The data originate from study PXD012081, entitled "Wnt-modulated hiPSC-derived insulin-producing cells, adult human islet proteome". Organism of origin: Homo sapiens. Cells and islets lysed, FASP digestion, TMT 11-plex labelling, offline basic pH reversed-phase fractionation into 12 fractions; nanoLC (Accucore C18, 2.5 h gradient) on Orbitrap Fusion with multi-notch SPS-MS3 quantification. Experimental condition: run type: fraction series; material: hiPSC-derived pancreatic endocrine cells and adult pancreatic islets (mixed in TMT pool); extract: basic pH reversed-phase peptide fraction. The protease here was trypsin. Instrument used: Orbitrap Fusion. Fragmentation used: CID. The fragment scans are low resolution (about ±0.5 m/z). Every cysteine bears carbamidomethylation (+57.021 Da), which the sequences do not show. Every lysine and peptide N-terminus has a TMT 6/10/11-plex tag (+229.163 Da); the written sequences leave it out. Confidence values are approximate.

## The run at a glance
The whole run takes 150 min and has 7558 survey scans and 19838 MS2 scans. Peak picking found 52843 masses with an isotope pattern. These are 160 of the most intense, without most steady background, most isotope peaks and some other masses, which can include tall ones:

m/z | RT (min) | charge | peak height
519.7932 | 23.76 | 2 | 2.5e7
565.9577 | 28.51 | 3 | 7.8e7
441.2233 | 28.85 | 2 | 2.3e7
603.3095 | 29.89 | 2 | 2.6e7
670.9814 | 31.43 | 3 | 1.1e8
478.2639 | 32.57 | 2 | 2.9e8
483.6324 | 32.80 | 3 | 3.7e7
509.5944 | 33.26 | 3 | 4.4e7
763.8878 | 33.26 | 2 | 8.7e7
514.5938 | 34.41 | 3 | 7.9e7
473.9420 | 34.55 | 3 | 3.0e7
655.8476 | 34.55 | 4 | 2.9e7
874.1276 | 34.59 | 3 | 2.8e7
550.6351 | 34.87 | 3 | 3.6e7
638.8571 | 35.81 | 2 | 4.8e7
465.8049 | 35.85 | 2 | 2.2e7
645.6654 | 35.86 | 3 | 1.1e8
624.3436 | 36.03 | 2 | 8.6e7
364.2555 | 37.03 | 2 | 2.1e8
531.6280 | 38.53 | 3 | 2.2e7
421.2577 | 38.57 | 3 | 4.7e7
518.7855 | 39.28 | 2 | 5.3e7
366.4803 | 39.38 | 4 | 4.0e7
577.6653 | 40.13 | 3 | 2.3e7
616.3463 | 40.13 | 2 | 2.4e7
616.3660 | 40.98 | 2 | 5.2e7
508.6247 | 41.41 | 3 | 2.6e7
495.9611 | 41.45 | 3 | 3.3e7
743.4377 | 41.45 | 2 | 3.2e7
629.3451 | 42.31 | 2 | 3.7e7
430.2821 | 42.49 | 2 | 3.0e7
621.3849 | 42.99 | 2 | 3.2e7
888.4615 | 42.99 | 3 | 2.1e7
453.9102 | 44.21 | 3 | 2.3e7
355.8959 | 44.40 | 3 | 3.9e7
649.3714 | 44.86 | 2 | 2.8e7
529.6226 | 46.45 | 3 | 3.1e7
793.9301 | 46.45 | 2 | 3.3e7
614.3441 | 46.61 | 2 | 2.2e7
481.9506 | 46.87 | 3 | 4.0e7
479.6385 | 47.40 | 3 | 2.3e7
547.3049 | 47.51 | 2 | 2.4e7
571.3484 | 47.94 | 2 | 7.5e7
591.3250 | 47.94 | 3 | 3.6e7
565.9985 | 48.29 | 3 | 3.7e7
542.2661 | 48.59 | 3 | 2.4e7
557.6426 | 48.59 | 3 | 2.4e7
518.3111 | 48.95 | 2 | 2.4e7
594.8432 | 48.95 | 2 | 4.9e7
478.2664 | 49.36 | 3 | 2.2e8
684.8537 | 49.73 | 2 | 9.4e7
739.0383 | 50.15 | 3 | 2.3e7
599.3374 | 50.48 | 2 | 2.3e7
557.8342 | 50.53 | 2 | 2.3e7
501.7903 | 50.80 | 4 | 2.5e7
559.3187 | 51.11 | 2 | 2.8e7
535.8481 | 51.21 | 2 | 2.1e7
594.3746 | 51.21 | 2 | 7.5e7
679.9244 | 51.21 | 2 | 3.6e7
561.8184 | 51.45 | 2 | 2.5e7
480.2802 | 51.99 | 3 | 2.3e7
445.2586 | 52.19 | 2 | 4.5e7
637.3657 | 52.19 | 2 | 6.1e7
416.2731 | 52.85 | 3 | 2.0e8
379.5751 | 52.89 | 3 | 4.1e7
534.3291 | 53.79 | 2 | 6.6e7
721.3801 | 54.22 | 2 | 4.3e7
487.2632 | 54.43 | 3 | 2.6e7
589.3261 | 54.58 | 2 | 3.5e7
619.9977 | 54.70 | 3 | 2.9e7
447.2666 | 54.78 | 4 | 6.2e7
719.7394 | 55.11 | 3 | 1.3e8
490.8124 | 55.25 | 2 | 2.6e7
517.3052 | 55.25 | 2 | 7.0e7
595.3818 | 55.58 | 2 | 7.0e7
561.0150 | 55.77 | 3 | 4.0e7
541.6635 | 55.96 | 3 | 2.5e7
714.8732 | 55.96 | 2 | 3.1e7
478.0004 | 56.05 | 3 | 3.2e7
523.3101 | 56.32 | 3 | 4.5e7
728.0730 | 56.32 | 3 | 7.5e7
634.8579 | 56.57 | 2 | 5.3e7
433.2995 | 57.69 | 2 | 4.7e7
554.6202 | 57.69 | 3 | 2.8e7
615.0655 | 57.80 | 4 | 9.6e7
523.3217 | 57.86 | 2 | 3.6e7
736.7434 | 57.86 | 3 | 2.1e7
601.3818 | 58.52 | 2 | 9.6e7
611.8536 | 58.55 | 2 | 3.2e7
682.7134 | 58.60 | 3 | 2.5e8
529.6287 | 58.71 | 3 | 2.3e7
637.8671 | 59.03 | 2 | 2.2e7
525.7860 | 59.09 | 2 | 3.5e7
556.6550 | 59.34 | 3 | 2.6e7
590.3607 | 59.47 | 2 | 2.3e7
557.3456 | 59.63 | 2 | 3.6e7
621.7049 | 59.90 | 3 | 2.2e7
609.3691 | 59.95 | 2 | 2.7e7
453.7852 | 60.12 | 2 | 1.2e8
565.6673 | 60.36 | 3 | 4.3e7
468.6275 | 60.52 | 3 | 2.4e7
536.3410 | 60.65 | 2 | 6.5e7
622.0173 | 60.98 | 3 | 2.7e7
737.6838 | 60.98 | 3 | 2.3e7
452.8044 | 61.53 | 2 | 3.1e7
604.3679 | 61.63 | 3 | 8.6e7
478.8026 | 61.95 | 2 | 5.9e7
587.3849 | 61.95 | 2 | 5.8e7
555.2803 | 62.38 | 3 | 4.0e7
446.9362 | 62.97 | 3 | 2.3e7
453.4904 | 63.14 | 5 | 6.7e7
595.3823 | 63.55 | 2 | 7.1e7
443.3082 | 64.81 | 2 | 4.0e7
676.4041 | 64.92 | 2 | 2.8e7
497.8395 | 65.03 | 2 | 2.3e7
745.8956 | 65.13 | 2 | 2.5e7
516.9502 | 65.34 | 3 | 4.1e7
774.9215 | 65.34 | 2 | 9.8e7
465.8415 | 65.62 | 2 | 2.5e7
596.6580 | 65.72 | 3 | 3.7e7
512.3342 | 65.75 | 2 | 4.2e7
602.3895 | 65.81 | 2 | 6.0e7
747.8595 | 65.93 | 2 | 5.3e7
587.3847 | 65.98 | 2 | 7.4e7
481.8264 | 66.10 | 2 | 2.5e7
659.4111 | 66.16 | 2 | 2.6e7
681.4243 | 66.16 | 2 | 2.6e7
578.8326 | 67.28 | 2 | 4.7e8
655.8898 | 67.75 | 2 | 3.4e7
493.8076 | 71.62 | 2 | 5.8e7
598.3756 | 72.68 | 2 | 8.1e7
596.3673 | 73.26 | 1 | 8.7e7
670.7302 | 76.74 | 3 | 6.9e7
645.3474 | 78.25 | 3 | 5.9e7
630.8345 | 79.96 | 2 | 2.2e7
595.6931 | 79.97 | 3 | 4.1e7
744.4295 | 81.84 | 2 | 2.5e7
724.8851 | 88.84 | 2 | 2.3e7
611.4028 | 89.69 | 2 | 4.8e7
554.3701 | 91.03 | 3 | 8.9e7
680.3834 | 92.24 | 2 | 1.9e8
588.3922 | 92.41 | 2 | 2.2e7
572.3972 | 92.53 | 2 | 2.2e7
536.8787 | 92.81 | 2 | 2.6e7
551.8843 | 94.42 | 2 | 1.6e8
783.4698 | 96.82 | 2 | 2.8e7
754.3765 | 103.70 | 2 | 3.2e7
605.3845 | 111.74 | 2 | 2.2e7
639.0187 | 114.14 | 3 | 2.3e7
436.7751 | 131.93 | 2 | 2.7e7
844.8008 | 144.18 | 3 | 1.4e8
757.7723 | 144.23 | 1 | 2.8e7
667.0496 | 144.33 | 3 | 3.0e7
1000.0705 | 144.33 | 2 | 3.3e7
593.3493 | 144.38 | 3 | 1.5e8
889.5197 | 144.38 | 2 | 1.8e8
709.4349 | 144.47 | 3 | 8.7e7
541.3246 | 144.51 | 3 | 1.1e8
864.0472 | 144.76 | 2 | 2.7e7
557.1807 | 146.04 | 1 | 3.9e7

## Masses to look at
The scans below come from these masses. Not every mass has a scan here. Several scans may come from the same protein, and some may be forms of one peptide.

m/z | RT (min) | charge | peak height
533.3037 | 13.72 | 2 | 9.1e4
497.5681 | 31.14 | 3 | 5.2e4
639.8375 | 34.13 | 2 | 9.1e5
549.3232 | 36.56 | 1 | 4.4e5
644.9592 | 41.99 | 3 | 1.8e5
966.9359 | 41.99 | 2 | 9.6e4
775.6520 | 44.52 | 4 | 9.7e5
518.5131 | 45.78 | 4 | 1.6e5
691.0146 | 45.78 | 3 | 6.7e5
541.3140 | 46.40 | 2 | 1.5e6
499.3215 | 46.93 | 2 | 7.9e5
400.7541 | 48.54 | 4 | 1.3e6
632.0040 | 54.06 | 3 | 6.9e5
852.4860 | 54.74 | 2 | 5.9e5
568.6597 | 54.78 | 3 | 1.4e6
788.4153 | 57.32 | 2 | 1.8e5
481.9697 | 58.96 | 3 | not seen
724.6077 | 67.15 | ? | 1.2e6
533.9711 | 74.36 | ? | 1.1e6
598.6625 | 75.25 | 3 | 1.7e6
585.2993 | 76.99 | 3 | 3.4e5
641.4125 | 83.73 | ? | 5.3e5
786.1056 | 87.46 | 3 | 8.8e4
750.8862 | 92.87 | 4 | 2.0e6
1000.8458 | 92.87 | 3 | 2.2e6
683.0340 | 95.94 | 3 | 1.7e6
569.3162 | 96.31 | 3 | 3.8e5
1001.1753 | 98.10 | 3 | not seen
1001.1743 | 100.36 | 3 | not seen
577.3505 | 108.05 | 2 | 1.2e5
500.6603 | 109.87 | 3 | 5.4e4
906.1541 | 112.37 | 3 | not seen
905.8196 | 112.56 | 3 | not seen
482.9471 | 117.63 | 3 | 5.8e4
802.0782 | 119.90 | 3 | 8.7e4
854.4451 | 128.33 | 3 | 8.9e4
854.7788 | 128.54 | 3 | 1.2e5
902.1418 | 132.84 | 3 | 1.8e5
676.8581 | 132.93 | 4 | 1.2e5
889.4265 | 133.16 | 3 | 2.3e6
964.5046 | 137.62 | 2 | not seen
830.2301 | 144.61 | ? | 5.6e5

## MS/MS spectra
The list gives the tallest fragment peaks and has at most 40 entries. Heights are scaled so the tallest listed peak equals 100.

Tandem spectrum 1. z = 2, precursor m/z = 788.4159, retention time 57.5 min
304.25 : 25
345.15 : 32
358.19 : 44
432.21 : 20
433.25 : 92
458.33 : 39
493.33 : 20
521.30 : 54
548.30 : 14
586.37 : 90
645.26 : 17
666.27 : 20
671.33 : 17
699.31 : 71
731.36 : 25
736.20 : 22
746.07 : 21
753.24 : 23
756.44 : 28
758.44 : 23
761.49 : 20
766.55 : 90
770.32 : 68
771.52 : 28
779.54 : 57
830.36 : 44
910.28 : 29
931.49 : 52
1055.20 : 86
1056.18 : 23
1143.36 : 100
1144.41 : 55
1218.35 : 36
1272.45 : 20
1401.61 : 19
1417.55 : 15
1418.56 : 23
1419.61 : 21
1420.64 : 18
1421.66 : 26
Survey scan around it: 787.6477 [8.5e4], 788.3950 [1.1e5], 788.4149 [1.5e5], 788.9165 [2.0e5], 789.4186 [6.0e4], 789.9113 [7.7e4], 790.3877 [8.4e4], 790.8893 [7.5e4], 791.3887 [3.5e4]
Fragment assignments:
304.25: y2 +ER
433.25: y3 +E
548.30: y4 +N(deam)
645.26: y5 +P
746.07: y6 +T
1055.20: y9 +PLV
1218.35: y10 +Y
358.19: b1 +Q
521.30: b2 +Y
731.36: b4 +PL
830.36: b5 +V
931.49: b6 +T
1143.36: b8 +PN(deam)
1272.45: b9 +E
1401.61: b10 +E
493.33: a2
779.54: prec-H2O^2
1056.18: y9 13C
1144.41: b8 13C
Candidate: QYPLVTPN(deam)EER
Probability: 0.99
Protein: Coatomer subunit beta' (COPB2, P35606)

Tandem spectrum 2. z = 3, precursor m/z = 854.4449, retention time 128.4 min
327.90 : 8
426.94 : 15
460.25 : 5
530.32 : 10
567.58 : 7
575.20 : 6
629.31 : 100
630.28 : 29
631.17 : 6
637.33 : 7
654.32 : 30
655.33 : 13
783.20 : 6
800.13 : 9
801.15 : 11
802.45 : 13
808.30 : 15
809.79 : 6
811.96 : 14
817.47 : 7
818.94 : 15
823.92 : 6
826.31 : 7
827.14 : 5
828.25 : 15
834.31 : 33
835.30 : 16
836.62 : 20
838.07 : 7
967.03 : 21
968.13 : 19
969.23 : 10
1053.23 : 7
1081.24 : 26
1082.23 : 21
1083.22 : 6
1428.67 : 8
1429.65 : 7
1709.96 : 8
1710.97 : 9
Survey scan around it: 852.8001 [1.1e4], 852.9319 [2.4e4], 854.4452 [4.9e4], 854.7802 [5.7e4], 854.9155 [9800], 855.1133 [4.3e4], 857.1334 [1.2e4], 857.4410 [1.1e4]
Fragment assignments:
460.25: y4
654.32: y6 +PP
327.90: y6^2
426.94: y8^2 +PT
567.58: y11^2 +PAI
967.03: y19^2
530.32: b3 +DNA
629.31: b4 +V
1428.67: b12
1709.96: b15 +PAI
637.33: y6-NH3
630.28: b4 13C
655.33: y6 13C
1429.65: b12 13C
1710.97: b15 13C
Candidate: DNAVPGAPSFQDPAIPTPPPSTR
Probability: 0.90
Protein: Homeobox and leucine zipper protein Homez (HOMEZ, Q8IX15)

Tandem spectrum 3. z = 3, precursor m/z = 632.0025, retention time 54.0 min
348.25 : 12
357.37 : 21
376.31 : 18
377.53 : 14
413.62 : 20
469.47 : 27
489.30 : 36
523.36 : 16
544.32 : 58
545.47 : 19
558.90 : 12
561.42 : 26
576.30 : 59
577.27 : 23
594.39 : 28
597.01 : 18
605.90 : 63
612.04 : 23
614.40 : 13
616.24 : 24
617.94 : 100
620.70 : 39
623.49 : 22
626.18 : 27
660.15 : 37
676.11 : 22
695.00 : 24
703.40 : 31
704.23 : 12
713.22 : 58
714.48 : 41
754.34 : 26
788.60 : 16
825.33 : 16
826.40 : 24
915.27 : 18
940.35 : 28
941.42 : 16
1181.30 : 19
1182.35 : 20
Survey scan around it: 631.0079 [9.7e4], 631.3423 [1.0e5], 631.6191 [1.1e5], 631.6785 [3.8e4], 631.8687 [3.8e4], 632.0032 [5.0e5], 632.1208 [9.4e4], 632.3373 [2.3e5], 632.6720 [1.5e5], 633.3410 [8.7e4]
Fragment assignments:
489.30: y5
576.30: y6 +S
713.22: y7 +H
826.40: y8 +L
413.62: y8^2
676.11: y13^2
544.32: b3 +GQE
754.34: b5 +PL
825.33: b6 +A
940.35: b7 +D
660.15: b10^2 +QLH
703.40: b11^2 +S
788.60: b13^2 +GI
357.37: y7^2 or y10^3
626.18: prec-H2O^3
545.47: b3 13C
577.27: y6 13C
941.42: b7 13C
Candidate: GQEPLADQLHSGISGR
Probability: 0.99
Protein: Cyclin-dependent kinase inhibitor 1C (CDKN1C, P49918)

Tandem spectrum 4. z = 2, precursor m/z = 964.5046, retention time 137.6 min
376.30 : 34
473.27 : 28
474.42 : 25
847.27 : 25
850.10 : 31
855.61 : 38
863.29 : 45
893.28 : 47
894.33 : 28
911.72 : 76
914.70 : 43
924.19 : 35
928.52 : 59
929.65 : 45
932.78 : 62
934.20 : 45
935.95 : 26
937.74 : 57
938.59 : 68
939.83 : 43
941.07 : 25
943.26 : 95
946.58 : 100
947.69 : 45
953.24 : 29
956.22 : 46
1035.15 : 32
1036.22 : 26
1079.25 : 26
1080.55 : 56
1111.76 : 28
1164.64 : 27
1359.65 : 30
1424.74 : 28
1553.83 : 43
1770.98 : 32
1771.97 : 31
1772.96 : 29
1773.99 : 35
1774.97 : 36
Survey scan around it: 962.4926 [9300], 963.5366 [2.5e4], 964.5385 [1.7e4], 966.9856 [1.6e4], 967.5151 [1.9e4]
Fragment assignments:
376.30: y1 +K
893.28: y5
1079.25: y6 +W
956.22: prec-NH3^2
894.33: y5 13C
Candidate: TNGSFLWCEVEK
Probability: 0.90
Protein: Activating signal cointegrator 1 complex subunit 3 (ASCC3, Q8N3C0)

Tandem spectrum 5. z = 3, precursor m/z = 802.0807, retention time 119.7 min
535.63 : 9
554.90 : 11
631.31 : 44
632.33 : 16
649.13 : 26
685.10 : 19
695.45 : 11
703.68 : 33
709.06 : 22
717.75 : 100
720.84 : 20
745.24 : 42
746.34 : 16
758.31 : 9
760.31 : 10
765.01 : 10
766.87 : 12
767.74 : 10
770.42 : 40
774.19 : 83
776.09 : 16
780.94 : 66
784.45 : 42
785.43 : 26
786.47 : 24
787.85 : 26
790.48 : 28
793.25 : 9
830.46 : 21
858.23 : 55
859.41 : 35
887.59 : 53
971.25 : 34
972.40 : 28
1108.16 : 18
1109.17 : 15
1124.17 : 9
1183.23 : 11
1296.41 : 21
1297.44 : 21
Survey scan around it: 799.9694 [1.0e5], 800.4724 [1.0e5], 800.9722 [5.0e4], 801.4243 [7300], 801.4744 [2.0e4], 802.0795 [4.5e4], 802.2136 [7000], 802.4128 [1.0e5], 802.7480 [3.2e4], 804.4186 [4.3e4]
Fragment assignments:
631.31: y6
745.24: y7 +N
858.23: y8 +L
971.25: y9 +L
554.90: y10^2 +H
1183.23: b8
1296.41: b9 +L
649.13: b9^2
717.75: b10^2 +H
774.19: b11^2 +L
830.46: b12^2 +L
887.59: b13^2 +N
632.33: y6 13C
746.34: y7 13C
859.41: y8 13C
1297.44: b9 13C
Candidate: YNYDLNGNLHLLNPSNSAR
Probability: 0.90
Protein: Teneurin-3 (TENM3, Q9P273)

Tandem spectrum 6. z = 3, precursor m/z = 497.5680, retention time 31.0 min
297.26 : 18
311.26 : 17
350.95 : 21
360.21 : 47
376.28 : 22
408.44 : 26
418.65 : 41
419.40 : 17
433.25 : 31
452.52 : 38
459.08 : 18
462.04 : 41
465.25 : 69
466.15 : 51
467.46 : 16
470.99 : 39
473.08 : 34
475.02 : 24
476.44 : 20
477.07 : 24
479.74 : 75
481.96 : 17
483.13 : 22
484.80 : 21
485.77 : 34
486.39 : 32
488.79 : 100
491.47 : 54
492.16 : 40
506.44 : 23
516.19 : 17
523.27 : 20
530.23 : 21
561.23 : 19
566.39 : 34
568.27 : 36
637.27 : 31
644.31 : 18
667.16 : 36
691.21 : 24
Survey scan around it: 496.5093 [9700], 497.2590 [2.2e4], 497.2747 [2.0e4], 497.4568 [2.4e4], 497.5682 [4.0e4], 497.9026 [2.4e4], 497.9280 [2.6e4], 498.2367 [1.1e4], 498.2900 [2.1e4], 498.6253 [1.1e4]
Fragment assignments:
360.21: y3 +ANR
523.27: y4 +Y
637.27: y5 +N
459.08: b2 +ND
691.21: b4 +MT
484.80: b6^2 +YN
566.39: b7^2 +Y
Candidate: NDMTYNYANR
Probability: 0.90
Protein: AT-rich interactive domain-containing protein 1A (ARID1A, O14497)

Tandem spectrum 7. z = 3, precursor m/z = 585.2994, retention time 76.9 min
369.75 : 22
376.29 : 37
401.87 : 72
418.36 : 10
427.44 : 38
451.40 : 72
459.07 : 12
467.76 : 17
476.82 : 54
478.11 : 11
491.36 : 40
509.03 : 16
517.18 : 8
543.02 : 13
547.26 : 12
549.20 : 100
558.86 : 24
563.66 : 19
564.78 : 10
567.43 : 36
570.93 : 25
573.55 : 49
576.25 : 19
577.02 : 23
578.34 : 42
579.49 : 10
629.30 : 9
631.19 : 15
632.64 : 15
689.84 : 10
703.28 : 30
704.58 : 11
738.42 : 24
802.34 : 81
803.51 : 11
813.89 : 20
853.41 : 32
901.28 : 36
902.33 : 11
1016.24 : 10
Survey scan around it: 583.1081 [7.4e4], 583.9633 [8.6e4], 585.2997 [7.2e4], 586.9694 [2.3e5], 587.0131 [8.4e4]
Fragment assignments:
376.29: y1 +K
491.36: y2 +D
578.34: y3 +S
738.42: y4 +C
369.75: y4^2
853.41: y5 +D
427.44: y5^2
476.82: y6^2 +V
703.28: b4
802.34: b5 +V
401.87: b5^2
451.40: b6^2 +V
509.03: b7^2 +D
632.64: b9^2 +CS
689.84: b10^2 +D
418.36: y5-H2O^2
467.76: y6-H2O^2
579.49: y3 13C
803.51: b5 13C
Candidate: NDPFVVDCSDK
Probability: 0.99
Protein: AT-rich interactive domain-containing protein 1A (ARID1A, O14497)

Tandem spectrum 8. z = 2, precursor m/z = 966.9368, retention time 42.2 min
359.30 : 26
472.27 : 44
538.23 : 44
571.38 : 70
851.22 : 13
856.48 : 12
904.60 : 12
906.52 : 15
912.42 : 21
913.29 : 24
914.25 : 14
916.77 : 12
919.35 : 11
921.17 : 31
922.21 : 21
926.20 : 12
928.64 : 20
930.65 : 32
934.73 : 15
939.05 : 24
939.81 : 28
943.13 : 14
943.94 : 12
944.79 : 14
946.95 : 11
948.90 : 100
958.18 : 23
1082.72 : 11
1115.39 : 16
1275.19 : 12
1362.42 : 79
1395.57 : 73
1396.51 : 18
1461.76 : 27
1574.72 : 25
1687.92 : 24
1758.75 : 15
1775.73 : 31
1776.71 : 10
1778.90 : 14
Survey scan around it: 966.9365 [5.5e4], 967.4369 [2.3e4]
Fragment assignments:
538.23: y4
1115.39: y9
1275.19: y10 +C
1362.42: y11 +S
1461.76: y12 +V
1574.72: y13 +L
359.30: b1 +E
472.27: b2 +L
571.38: b3 +V
1395.57: b10
1687.92: b12 +YQ(deam)
1758.75: b13 +A
958.18: prec-H2O^2
1396.51: b10 13C
Candidate: ELVSCSNCTDYQ(deam)AR
Probability: 0.95
Protein: Serine--tRNA ligase, cytoplasmic (SARS1, P49591)

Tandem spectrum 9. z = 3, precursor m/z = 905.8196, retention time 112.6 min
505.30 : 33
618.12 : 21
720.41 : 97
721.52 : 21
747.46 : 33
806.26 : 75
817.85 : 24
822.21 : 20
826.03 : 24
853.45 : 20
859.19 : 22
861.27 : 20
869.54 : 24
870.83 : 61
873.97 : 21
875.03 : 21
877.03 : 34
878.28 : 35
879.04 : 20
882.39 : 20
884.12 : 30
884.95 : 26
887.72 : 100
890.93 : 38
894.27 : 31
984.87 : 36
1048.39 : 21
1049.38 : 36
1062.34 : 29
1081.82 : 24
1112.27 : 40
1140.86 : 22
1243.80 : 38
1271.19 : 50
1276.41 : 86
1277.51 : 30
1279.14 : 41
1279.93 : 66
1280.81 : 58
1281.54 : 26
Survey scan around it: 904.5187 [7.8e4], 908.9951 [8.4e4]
Fragment assignments:
822.21: y5
1276.41: y9
984.87: y13^2
1049.38: y14^2 +E
505.30: b3 +AGF
747.46: b5 +IE
720.41: b9^2
826.03: b11^2 +PN
1048.39: y7-NH3
890.93: y11^2 or b12^2
1277.51: y9 13C
Candidate: AGFIESTFKPNENTEESK
Probability: 0.99
Protein: Eukaryotic translation initiation factor 2-alpha kinase 3 (EIF2AK3, Q9NZJ5)

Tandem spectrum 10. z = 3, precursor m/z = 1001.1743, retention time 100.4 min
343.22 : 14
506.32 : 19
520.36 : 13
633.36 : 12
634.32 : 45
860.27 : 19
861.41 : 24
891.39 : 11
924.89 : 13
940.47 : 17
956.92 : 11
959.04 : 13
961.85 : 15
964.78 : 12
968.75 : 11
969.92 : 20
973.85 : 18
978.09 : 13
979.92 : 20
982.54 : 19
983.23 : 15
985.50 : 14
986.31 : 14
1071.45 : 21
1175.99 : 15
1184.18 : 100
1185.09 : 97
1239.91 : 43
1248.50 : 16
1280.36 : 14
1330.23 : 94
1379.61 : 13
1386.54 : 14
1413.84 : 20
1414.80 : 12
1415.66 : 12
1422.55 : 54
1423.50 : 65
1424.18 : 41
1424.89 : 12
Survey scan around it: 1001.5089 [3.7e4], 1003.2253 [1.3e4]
Fragment assignments:
520.36: y3 +SGK
633.36: y4 +I
891.39: y6 +EE
861.41: y13^2
1071.45: y16^2 +YQE
1184.18: y18^2 +PE
1248.50: y19^2 +Q
1330.23: y20^2 +Y
343.22: b1 +L
506.32: b2 +Y
634.32: b3 +Q
860.27: b5 +PE
1280.36: b8 +YQE
1379.61: b9 +V
978.09: b14^2
Candidate: LYQPEYQEVSTEEQ(deam)REEISGK
Probability: 0.75
Protein: Hypoxia up-regulated protein 1 (HYOU1, Q9Y4L1), if the peptide is right

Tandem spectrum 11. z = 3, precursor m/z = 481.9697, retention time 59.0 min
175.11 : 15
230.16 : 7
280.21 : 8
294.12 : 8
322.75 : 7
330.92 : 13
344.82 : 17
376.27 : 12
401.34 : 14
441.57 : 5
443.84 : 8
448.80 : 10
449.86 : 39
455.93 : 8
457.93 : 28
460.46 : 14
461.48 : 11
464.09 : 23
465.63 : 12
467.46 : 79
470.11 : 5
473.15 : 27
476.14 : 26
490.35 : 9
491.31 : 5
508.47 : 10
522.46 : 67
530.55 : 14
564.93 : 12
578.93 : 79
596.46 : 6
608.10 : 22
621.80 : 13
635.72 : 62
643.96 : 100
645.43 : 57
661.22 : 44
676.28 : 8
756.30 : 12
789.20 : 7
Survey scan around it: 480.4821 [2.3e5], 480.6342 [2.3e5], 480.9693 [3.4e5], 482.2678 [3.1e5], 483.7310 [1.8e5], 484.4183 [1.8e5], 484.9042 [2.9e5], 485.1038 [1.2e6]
Fragment assignments:
175.11: y1 +R
401.34: y3 +LL
530.55: y4 +E
756.30: y6 +PE
294.12: b1^2 +K
344.82: b2^2 +T
457.93: b4^2 +PE
522.46: b5^2 +E
578.93: b6^2 +L
635.72: b7^2 +L
448.80: b4-H2O^2
476.14: prec-H2O^3
Candidate: KTPEELLR
Probability: 0.99
Protein: Charged multivesicular body protein 2a (CHMP2A, O43633)

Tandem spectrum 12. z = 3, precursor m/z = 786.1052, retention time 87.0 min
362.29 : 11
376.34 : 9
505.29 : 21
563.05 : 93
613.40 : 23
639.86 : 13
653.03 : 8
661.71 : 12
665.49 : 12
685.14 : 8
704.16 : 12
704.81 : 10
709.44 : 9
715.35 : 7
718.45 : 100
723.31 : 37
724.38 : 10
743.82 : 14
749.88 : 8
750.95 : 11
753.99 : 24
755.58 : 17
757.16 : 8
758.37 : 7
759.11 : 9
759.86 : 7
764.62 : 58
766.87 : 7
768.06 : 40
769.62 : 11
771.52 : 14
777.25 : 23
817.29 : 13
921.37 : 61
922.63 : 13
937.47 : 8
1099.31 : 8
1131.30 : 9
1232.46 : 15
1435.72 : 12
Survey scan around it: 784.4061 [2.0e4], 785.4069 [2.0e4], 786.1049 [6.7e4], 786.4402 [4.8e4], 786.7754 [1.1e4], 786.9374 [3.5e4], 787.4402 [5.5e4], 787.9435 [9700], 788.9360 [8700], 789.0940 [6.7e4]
Fragment assignments:
376.34: y1 +K
723.31: y4 +PSY
362.29: y4^2
921.37: y6 +PT
1232.46: y9 +TPL
505.29: b5^2
563.05: b6^2 +D
613.40: b7^2 +T
661.71: b8^2 +P
1435.72: b9 +L
718.45: b9^2
817.29: b11^2 +PT
665.49: y10-H2O^2
653.03: b8-H2O^2
709.44: b9-H2O^2
724.38: y4 13C
Candidate: GKYSDDTPLPTPSYK
Probability: 0.99
Protein: Pre-mRNA-splicing factor ATP-dependent RNA helicase PRP16 (DHX38, Q92620)

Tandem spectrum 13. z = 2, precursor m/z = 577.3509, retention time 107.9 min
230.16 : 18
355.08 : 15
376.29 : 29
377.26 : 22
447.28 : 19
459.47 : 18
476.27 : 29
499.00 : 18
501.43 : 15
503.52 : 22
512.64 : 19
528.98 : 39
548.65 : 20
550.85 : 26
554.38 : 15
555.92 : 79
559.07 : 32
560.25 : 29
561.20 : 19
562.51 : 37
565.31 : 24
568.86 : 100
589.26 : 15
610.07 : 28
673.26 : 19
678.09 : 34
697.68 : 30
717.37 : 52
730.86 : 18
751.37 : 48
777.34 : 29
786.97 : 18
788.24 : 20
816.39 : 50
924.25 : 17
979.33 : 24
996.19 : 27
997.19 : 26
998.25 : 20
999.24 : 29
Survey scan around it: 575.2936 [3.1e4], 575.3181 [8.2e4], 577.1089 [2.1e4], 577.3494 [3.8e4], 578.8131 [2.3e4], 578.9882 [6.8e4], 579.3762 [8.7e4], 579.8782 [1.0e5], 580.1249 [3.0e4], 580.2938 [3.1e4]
Fragment assignments:
565.31: y4
678.09: y5 +L
777.34: y6 +V
476.27: b2 +FV
589.26: b3 +L
717.37: b4 +Q
816.39: b5 +V
979.33: b6 +Y
Candidate: FVLQVYR
Probability: 0.99
Protein: Non-lysosomal glucosylceramidase (GBA2, Q9HCG7)

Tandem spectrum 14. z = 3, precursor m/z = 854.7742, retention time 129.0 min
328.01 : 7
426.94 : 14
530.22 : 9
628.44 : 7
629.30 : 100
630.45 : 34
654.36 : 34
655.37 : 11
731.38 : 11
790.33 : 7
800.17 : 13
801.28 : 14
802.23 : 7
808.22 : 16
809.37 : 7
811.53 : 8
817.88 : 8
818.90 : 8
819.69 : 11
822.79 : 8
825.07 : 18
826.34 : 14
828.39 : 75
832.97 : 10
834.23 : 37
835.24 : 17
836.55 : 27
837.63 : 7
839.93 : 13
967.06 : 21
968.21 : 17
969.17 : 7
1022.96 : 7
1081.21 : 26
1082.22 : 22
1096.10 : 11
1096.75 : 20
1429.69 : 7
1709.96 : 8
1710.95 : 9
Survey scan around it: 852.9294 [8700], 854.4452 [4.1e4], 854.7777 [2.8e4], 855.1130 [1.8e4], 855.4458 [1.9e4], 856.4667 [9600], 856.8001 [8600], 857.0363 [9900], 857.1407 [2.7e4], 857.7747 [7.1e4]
Fragment assignments:
654.36: y6
328.01: y6^2
426.94: y8^2 +PT
530.22: b3 +DNA
629.30: b4 +V
1429.69: b12
836.55: b7-H2O
790.33: b14-H2O^2
826.34: a7
630.45: b4 13C
655.37: y6 13C
837.63: b7-H2O 13C
Candidate: DNAVPGAPSFQ(deam)DPAIPTPPPSTR
Probability: 0.25
Lower-ranked matches: DN(deam)AVPGAPSFQDPAIPTPPPSTR (0.05)
Too few site-determining ions to place the modification firmly.
Protein: Homeobox and leucine zipper protein Homez (HOMEZ, Q8IX15), if the peptide is right

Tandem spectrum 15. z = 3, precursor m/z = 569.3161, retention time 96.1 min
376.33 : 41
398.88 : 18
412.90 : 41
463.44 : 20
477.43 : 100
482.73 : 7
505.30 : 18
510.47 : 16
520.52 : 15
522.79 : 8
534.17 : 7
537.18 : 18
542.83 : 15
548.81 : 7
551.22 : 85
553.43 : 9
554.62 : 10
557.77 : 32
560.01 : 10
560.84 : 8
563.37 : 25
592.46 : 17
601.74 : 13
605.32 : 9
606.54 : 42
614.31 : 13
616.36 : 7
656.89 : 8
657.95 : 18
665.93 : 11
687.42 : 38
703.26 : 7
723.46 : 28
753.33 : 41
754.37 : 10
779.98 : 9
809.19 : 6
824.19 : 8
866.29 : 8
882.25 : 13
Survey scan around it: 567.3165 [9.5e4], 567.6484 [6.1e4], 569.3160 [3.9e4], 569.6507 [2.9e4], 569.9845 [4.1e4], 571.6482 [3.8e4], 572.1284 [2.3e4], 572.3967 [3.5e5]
Fragment assignments:
376.33: y1 +K
505.30: y2 +E
606.54: y3 +T
753.33: y4 +F
510.47: y6^2 +HE
616.36: b3 +ICL
687.42: b4 +A
412.90: b5^2 +H
477.43: b6^2 +E
551.22: b7^2 +F
665.93: b9^2 +TE
592.46: b8-H2O^2
656.89: b9-H2O^2
563.37: prec-H2O^3
754.37: y4 13C
Candidate: ICLAHEFTEK
Probability: 0.99
Protein: Non-lysosomal glucosylceramidase (GBA2, Q9HCG7)

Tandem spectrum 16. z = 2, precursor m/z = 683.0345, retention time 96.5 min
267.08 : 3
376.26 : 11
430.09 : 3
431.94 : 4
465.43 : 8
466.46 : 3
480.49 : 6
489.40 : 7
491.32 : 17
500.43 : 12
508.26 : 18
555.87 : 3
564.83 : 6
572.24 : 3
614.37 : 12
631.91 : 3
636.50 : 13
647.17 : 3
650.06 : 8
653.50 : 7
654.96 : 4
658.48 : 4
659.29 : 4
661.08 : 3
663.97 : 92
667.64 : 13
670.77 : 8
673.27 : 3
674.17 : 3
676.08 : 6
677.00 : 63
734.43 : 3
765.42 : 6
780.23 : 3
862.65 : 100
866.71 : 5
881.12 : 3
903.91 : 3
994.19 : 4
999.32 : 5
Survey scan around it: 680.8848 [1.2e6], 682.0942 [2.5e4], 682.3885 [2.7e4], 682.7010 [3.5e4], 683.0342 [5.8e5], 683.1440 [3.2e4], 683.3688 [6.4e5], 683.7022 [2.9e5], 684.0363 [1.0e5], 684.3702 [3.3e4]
Fragment assignments: -
Candidate: none found

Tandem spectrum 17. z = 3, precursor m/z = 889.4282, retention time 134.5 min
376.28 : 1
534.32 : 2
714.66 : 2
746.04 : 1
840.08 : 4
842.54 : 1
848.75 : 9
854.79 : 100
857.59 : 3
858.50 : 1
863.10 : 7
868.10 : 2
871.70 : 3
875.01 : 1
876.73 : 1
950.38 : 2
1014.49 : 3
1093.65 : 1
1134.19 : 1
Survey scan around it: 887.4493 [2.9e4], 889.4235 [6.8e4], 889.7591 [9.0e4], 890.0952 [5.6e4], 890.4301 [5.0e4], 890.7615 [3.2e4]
Fragment assignments: -
Candidate: unassigned

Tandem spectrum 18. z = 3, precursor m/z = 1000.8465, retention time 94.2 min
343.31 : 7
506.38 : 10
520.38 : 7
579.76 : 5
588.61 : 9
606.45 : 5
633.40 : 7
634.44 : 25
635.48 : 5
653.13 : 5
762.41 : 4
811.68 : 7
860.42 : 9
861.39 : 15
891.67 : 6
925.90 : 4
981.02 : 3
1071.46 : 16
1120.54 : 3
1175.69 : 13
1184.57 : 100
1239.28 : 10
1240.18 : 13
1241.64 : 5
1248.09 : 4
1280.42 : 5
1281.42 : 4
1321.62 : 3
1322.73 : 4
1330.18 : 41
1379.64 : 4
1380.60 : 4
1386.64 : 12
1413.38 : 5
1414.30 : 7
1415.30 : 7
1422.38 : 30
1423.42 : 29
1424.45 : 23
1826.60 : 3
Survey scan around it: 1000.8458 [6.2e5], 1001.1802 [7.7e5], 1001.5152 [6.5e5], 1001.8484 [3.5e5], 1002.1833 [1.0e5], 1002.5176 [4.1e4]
Fragment assignments:
520.38: y3 +SGK
633.40: y4 +I
762.41: y5 +E
891.67: y6 +E
1175.69: y8 +QR
588.61: y8^2
653.13: y9^2 +E
811.68: y12^2 +STE
861.39: y13^2 +V
1071.46: y16^2 +YQE
1248.09: y19^2 +QPE
343.31: b1 +L
506.38: b2 +Y
634.44: b3 +Q
860.42: b5 +PE
1379.64: b9
1239.28: y19-H2O^2
606.45: a3
1184.57: b17^2 or y18^2
635.48: b3 13C
1380.60: b9 13C
Candidate: LYQPEYQEVSTEEQREEISGK
Probability: 0.99
Protein: Hypoxia up-regulated protein 1 (HYOU1, Q9Y4L1)

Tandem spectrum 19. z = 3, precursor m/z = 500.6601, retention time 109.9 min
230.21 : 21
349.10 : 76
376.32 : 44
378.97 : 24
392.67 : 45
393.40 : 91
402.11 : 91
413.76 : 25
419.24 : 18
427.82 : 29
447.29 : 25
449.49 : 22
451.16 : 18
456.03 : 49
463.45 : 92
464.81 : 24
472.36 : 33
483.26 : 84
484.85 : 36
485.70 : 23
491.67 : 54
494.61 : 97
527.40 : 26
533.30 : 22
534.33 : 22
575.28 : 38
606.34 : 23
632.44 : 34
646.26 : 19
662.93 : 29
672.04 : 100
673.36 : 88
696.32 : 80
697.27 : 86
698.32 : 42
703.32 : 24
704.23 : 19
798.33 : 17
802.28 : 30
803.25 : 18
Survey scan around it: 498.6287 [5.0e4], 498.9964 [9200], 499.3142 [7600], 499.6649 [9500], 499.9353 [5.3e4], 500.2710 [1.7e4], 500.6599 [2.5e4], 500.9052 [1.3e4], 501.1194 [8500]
Fragment assignments:
376.32: y1 +K
447.29: y2 +A
575.28: y4 +AG
646.26: y5 +A
427.82: b5^2
463.45: b6^2 +A
527.40: b8^2 +AG
494.61: prec-H2O^3
Candidate: LRELLAAGAK
Probability: 0.90
Protein: Probable carboxypeptidase X1 (CPXM1, Q96SM3)

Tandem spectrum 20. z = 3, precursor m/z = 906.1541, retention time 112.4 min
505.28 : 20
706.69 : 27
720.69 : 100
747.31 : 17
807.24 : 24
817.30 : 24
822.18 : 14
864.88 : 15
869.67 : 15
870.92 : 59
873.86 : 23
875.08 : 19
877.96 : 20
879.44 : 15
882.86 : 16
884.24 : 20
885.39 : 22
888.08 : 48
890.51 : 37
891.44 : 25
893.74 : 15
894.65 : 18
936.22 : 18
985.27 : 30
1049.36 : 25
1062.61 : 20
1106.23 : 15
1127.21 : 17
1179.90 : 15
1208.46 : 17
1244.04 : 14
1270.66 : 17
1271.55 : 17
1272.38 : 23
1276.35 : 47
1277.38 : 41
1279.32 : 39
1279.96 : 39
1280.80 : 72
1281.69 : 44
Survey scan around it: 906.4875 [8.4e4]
Fragment assignments:
1276.35: y9
985.27: y13^2
1049.36: y14^2 +E
1106.23: y15^2 +I
1179.90: y16^2 +F
1208.46: y17^2 +G
505.28: b3 +AGF
747.31: b5 +IE
720.69: b9^2
890.51: b12^2 +PNE
1062.61: b15^2 +NTE
1127.21: b16^2 +E
1277.38: y9 13C
Candidate: AGFIESTFKPNENTEESK selected as M+1
Probability: 0.99
Protein: Eukaryotic translation initiation factor 2-alpha kinase 3 (EIF2AK3, Q9NZJ5)

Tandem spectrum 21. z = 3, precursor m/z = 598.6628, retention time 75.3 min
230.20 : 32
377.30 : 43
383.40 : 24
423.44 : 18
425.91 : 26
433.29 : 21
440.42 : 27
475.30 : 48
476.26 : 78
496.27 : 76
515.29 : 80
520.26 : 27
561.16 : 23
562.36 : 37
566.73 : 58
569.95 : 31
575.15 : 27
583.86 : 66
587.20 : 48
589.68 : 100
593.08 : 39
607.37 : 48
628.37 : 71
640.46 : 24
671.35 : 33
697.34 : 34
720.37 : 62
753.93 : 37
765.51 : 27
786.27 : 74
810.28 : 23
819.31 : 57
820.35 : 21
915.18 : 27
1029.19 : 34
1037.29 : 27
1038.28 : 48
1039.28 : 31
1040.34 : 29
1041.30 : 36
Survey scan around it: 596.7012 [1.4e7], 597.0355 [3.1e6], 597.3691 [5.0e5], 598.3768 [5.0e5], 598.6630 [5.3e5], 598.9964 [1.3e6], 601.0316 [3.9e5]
Fragment assignments:
515.29: y4
628.37: y5 +I
765.51: y6 +H
383.40: y6^2
440.42: y7^2 +N
562.36: y9^2 +DE
671.35: b4
786.27: b5 +D
583.86: b8^2 +ENH
640.46: b9^2 +I
697.34: b10^2 +N
753.93: b11^2 +I
810.28: b12^2 +I
575.15: b8-H2O^2 or b8-NH3^2
Candidate: VNVEDENHINIIR
Probability: 0.99
Protein: Carboxypeptidase B (CPB1, P15086)

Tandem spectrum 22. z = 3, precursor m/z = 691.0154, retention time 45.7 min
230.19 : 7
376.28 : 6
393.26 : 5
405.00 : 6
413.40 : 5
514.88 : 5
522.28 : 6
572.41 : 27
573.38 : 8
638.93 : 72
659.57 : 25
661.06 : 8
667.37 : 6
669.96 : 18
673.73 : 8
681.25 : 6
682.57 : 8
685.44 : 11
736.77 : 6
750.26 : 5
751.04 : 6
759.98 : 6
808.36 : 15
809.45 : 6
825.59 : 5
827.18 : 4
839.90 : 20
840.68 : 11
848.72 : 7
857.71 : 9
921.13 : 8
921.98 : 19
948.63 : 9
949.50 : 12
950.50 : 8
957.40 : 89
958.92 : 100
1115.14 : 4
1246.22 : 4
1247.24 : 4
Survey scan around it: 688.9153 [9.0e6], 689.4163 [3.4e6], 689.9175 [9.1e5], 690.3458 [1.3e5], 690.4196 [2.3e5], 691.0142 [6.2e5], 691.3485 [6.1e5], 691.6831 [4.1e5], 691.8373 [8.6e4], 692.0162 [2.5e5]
Fragment assignments:
376.28: y1 +K
572.41: y3 +PV
825.59: y5 +PR
413.40: y5^2
522.28: y7^2 +SM
759.98: y11^2
393.26: b1 +Y
667.37: b3 +CN
827.18: b4 +C
514.88: b6^2 +NS
750.26: b10^2
848.72: b12^2 +PV
685.44: prec-H2O^3
573.38: y3 13C
Candidate: YCNCNSSMPRPVK
Probability: 0.99
Protein: Phosphofurin acidic cluster sorting protein 1 (PACS1, Q6VY07)

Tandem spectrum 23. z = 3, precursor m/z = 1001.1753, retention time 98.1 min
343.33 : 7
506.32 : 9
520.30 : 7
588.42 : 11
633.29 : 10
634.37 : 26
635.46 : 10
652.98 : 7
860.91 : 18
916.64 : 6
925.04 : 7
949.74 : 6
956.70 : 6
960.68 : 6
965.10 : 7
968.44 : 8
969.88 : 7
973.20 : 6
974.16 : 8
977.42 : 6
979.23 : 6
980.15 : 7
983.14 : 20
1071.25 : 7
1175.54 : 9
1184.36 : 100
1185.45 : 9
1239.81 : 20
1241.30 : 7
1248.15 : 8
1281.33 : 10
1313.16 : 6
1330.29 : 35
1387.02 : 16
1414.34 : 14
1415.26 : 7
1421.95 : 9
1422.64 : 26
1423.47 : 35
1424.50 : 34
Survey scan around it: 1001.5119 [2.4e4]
Fragment assignments:
520.30: y3 +SGK
633.29: y4 +I
1175.54: y8
588.42: y8^2
652.98: y9^2 +E
860.91: y13^2
1071.25: y16^2 +YQE
1184.36: y18^2 +PE
1330.29: y20^2 +YQ(deam)
343.33: b1 +L
506.32: b2 +Y
1281.33: b8
916.64: y14-H2O^2
1239.81: y19-H2O^2
Candidate: LYQ(deam)PEYQEVSTEEQREEISGK
Probability: 0.35
Lower-ranked matches: LYQPEYQEVSTEEQREEISGK selected as M+1 (0.35); LYQPEYQ(deam)EVSTEEQREEISGK (0.25)
Protein: Hypoxia up-regulated protein 1 (HYOU1, Q9Y4L1)

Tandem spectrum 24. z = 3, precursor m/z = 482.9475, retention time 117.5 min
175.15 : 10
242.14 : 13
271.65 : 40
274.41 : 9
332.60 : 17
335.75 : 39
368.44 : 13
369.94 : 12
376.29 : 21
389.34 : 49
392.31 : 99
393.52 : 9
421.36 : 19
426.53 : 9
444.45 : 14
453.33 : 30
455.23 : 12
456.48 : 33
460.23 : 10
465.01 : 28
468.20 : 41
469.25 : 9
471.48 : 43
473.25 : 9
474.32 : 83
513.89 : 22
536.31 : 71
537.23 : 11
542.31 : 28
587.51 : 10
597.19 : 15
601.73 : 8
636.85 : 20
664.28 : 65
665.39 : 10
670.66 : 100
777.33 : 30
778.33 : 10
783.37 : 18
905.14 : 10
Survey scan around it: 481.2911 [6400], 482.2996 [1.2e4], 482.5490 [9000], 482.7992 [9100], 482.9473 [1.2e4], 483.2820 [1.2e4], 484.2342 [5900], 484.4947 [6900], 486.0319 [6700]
Fragment assignments:
175.15: y1 +R
274.41: y2 +V
421.36: y3 +F
536.31: y4 +D
664.28: y5 +Q
332.60: y5^2
777.33: y6 +L
389.34: y6^2
453.33: y7^2 +Q
471.48: b2 +QI
542.31: b3 +A
783.37: b5 +QL
392.31: b5^2
456.48: b6^2 +Q
513.89: b7^2 +D
587.51: b8^2 +F
636.85: b9^2 +V
444.45: y7-H2O^2
537.23: y4 13C
665.39: y5 13C
778.33: y6 13C
Candidate: QIAQLQDFVR
Probability: 0.99
Protein: Syntaxin-5 (STX5, Q13190)

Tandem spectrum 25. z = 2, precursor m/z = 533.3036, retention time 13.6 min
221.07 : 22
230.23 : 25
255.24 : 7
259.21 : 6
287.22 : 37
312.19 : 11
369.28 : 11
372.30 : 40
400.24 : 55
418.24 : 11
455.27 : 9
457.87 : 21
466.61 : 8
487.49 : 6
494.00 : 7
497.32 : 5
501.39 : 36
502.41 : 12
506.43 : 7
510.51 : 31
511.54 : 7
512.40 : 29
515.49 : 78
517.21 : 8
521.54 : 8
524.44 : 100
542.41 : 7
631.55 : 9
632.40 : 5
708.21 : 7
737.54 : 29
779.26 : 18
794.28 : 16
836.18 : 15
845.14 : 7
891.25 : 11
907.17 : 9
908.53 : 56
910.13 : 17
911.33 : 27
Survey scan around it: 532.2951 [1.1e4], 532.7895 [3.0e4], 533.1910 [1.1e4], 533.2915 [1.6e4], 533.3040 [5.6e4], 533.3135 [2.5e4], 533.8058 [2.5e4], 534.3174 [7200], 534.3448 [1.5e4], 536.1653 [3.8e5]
Fragment assignments:
779.26: y8
287.22: b1 +G
455.27: b3 +PA
512.40: b4 +G
737.54: b6 +PQ
794.28: b7 +G
891.25: b8 +P
255.24: y2-NH3
312.19: y3-NH3
259.21: a1
524.44: prec-H2O^2
Candidate: GPAGPQGPR
Probability: 0.70
Lower-ranked matches: GAPGPQGPR (0.15)
The evidence is split between these peptides.
Protein: Collagen alpha-1(I) chain (COL1A1, P02452), if the peptide is right

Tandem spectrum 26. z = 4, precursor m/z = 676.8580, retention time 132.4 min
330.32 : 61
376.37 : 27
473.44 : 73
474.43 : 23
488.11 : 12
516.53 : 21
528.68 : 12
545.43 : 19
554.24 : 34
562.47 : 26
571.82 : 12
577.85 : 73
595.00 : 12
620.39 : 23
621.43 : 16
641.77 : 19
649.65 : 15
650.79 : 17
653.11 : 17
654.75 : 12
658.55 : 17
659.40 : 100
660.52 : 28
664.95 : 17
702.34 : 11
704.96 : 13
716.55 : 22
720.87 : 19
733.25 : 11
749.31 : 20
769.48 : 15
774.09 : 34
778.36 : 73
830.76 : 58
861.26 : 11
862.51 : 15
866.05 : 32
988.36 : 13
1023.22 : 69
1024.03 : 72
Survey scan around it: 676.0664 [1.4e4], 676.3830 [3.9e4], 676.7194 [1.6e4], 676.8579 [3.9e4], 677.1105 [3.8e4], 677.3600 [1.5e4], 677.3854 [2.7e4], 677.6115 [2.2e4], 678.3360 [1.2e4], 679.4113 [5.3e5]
Fragment assignments:
376.37: y1 +K
562.47: y2 +W
659.40: y3 +P
330.32: y3^2
488.11: y6^2 +EDA
473.44: b7^2
716.55: b9^2 +EK
774.09: b10^2 +D
830.76: b11^2 +L
866.05: b12^2 +A
988.36: b14^2 +ED
545.43: b3 or y2-NH3
660.52: y3 13C
Candidate: DAEMPATEKDLAEDAPWK
Probability: 0.99
Protein: Filamin-A (FLNA, P21333)

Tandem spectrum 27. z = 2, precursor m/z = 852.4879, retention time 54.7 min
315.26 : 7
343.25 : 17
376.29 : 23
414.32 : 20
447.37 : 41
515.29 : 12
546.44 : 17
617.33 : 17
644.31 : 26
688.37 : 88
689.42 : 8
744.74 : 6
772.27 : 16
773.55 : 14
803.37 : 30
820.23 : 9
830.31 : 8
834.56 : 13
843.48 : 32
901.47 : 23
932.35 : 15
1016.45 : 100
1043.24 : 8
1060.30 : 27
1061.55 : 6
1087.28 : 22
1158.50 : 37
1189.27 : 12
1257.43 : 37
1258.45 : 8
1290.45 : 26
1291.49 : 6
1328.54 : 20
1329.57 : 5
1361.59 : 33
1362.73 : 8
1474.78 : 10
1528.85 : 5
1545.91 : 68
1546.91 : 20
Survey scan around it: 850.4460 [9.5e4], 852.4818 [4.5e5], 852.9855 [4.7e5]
Fragment assignments:
376.29: y1 +K
447.37: y2 +A
546.44: y3 +V
617.33: y4 +A
688.37: y5 +A
803.37: y6 +D
932.35: y7 +E
1060.30: y8 +Q
1189.27: y9 +E
1290.45: y10 +T
1361.59: y11 +A
343.25: b1 +L
414.32: b2 +A
515.29: b3 +T
644.31: b4 +E
772.27: b5 +Q
901.47: b6 +E
1016.45: b7 +D
1087.28: b8 +A
1158.50: b9 +A
1257.43: b10 +V
1328.54: b11 +A
315.26: a1
843.48: prec-H2O^2
689.42: y5 13C
1258.45: b10 13C
1291.49: y10 13C
1329.57: b11 13C
1362.73: y11 13C
Candidate: LATEQEDAAVAK
Probability: 0.90
Protein: Ribosome-binding protein 1 (RRBP1, Q9P2E9)

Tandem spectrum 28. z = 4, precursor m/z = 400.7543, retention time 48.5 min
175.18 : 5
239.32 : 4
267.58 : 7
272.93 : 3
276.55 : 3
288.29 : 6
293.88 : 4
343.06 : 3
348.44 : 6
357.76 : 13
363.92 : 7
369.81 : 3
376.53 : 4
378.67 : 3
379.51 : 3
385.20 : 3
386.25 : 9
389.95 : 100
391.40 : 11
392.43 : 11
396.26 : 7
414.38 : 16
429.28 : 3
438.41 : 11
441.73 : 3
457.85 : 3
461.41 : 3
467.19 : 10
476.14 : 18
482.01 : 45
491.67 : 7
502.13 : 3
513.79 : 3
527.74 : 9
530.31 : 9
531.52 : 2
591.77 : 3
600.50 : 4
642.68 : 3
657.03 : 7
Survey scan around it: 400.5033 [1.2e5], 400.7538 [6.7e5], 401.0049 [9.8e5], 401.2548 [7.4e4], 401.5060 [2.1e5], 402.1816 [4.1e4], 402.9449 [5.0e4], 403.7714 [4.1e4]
Compared with scan 11, this peptide measures about 156.10 Da heavier. Shared peaks include that scan's y1 and y4. Moved by the same mass, divided by the ion's charge: scan 11's b5^2 to 600.50 (b6^2 here), b6^2 to 657.03 (b7^2 here).
Fragment assignments:
175.18: y1 +R
288.29: y2 +L
530.31: y4 +EL
429.28: y7^2 +TPE
386.25: b1 +R
357.76: b5^3
600.50: b6^2 +E
657.03: b7^2 +L
438.41: b7^3
476.14: b8^3 +L
Candidate: RKTPEELLR
Probability: 0.98
Protein: Charged multivesicular body protein 2a (CHMP2A, O43633)

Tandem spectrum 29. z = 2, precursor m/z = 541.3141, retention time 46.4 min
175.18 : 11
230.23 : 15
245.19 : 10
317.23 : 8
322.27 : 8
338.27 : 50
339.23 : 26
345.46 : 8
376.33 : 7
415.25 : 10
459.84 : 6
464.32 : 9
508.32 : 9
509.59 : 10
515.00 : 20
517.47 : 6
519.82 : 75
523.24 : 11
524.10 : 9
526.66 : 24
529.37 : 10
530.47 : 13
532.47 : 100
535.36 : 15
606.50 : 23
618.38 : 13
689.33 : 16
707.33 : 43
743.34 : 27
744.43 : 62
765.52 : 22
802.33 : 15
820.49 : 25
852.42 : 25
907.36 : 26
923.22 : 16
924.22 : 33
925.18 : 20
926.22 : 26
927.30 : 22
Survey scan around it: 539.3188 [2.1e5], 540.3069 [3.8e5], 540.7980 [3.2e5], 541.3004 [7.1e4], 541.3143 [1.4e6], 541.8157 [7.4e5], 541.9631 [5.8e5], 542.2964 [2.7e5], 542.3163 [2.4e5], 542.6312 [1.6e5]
Fragment assignments:
175.18: y1 +R
618.38: y6
765.52: y7 +F
317.23: b1 +S
464.32: b2 +F
535.36: b3 +A
606.50: b4 +A
707.33: b5 +T
820.49: b6 +I
907.36: b7 +S
245.19: y2-NH3
529.37: y5-H2O
517.47: b3-H2O
689.33: b5-H2O
532.47: prec-H2O^2
Candidate: SFAATISR
Probability: 0.99
Protein: E3 ubiquitin-protein ligase UBR4 (UBR4, Q5T4S7)

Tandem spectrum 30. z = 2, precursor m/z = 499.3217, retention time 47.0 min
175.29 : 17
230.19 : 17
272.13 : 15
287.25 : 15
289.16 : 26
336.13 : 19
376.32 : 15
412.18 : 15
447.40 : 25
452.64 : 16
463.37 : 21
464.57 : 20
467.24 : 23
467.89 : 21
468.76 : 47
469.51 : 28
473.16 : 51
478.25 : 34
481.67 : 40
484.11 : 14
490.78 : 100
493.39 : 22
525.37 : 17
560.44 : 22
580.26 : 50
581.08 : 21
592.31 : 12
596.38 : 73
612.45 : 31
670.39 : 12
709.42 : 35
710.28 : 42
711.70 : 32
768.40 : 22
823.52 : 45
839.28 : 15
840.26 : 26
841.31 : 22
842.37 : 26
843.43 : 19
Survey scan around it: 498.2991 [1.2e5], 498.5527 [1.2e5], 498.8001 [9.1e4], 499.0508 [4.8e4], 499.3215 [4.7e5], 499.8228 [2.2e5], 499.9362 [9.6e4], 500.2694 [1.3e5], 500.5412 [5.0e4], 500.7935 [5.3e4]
Fragment assignments:
175.29: y1 +R
272.13: y2 +P
612.45: y5 +QVL
711.70: y6 +V
287.25: b1 +G
823.52: b6
490.78: prec-H2O^2
Candidate: GVQVLPR
Probability: 0.55
Protein: Gephyrin (GPHN, Q9NQX3), if the peptide is right

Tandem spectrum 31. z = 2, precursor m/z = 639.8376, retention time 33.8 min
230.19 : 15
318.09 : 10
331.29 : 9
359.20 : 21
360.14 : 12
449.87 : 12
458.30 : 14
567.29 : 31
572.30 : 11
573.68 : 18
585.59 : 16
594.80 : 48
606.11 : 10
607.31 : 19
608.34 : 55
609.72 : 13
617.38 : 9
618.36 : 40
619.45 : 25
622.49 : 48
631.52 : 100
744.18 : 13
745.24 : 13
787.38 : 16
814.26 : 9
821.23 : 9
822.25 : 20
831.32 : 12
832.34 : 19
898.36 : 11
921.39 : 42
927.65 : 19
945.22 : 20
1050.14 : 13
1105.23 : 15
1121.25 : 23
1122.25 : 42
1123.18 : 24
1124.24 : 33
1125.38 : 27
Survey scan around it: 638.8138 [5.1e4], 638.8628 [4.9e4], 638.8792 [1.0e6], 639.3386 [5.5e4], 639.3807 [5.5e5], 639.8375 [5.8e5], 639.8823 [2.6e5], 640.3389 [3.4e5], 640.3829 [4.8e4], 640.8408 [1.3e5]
Fragment assignments:
606.11: y5
821.23: y7 +NT
359.20: b1 +E
458.30: b2 +V
572.30: b3 +N
831.32: b6 +TAS
318.09: y2-NH3
331.29: a1
Candidate: EVNTASLCR
Probability: 0.99
Protein: Mediator of RNA polymerase II transcription subunit 30 (MED30, Q96HR3)

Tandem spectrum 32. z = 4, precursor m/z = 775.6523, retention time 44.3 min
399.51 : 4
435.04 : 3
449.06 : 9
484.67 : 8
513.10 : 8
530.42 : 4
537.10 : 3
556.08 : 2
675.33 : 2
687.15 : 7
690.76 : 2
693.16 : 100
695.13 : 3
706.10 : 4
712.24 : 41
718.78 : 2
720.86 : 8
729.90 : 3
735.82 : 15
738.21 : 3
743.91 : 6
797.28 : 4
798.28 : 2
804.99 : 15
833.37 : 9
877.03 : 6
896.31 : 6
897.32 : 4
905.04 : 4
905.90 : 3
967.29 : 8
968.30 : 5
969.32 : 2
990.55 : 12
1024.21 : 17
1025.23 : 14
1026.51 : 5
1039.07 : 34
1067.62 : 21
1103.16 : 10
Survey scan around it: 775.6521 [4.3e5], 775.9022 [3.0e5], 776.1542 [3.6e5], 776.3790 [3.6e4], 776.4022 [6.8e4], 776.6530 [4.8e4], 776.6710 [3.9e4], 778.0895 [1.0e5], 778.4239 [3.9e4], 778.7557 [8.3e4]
Fragment assignments:
833.37: y15^2
905.04: y17^2 +GS
693.16: y20^3 +PP(ox)G
797.28: b7
896.31: b8 +V
967.29: b9 +A
1024.21: b10 +G
798.28: b7 13C
897.32: b8 13C
968.30: b9 13C
1025.23: b10 13C
Candidate: GEGGPP(ox)GVAGPP(ox)GGSGP(ox)AGPP(ox)GPQGVKGER
Probability: 0.15
Lower-ranked matches: GEGGPP(ox)GVAGPP(ox)GGSGPAGP(ox)P(ox)GPQGVKGER (0.05); GEGGPP(ox)GVAGPP(ox)GGSGPAGPP(ox)GP(ox)QGVKGER (0.05)
Too few site-determining ions to place the modification firmly.
Protein: Collagen alpha-1(III) chain (COL3A1, P02461), if the peptide is right

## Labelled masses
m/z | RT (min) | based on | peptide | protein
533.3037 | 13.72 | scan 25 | GPAGPQGPR (uncertain) | COL1A1, if the peptide is right
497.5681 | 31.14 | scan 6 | NDMTYNYANR | ARID1A
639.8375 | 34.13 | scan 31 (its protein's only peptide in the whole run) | EVNTASLCR | MED30 (rests on one peptide)
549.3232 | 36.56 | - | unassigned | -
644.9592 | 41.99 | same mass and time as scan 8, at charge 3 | ELVSCSNCTDYQ(deam)AR | SARS1
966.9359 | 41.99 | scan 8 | ELVSCSNCTDYQ(deam)AR | SARS1
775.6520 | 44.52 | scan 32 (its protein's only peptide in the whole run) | GEGGPP(ox)GVAGPP(ox)GGSGP(ox)AGPP(ox)GPQGVKGER (only a guess) | COL3A1, if the peptide is right (rests on one peptide)
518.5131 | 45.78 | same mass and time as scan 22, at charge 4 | YCNCNSSMPRPVK | PACS1
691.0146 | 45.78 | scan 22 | YCNCNSSMPRPVK | PACS1
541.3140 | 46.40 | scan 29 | SFAATISR | UBR4
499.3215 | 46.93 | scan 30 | GVQVLPR (uncertain) | GPHN, if the peptide is right
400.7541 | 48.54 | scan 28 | RKTPEELLR | CHMP2A
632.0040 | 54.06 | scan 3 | GQEPLADQLHSGISGR | CDKN1C
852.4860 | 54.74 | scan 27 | LATEQEDAAVAK | RRBP1
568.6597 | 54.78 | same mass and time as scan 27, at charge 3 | LATEQEDAAVAK | RRBP1
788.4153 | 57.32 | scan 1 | QYPLVTPN(deam)EER | COPB2
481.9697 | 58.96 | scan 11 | KTPEELLR | CHMP2A
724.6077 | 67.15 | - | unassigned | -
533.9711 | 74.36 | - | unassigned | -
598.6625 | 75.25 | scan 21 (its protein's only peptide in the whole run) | VNVEDENHINIIR | CPB1 (rests on one peptide)
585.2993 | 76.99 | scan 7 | NDPFVVDCSDK | ARID1A
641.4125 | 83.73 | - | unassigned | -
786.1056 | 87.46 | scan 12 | GKYSDDTPLPTPSYK | DHX38
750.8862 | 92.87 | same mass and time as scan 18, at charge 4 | LYQPEYQEVSTEEQREEISGK | HYOU1
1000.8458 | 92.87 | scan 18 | LYQPEYQEVSTEEQREEISGK | HYOU1
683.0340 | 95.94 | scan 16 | unassigned | -
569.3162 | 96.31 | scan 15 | ICLAHEFTEK | GBA2
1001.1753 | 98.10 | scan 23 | LYQ(deam)PEYQEVSTEEQREEISGK (modification uncertain) | HYOU1
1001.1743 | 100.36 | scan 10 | LYQPEYQEVSTEEQ(deam)REEISGK (uncertain) | HYOU1, if the peptide is right
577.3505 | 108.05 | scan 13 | FVLQVYR | GBA2
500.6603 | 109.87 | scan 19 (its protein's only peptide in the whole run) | LRELLAAGAK | CPXM1 (rests on one peptide)
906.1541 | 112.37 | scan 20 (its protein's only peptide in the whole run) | AGFIESTFKPNENTEESK selected as M+1 | EIF2AK3 (rests on one peptide)
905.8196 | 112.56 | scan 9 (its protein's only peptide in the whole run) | AGFIESTFKPNENTEESK | EIF2AK3 (rests on one peptide)
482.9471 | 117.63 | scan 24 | QIAQLQDFVR | STX5
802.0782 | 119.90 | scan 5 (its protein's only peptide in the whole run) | YNYDLNGNLHLLNPSNSAR | TENM3 (rests on one peptide)
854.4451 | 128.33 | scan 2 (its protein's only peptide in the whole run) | DNAVPGAPSFQDPAIPTPPPSTR | HOMEZ (rests on one peptide)
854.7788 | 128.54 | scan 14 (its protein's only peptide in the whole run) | DNAVPGAPSFQ(deam)DPAIPTPPPSTR (only a guess) | HOMEZ, if the peptide is right (rests on one peptide)
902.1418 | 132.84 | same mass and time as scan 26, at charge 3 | DAEMPATEKDLAEDAPWK | FLNA
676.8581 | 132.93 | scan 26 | DAEMPATEKDLAEDAPWK | FLNA
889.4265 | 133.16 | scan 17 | unassigned | -
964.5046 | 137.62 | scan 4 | TNGSFLWCEVEK | ASCC3
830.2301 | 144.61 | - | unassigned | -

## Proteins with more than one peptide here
- Scans 6 and 7: 2 peptides of AT-rich interactive domain-containing protein 1A (ARID1A, O14497). These scans cover residues 1502-1511 and 1820-1830 of its 2285 residues.
- Scans 11 and 28: 2 peptides of Charged multivesicular body protein 2a (CHMP2A, O43633). These scans cover residues 8-16 of its 222 residues.
- Scans 13 and 15: 2 peptides of Non-lysosomal glucosylceramidase (GBA2, Q9HCG7). These scans cover residues 88-97 and 624-630 of its 927 residues.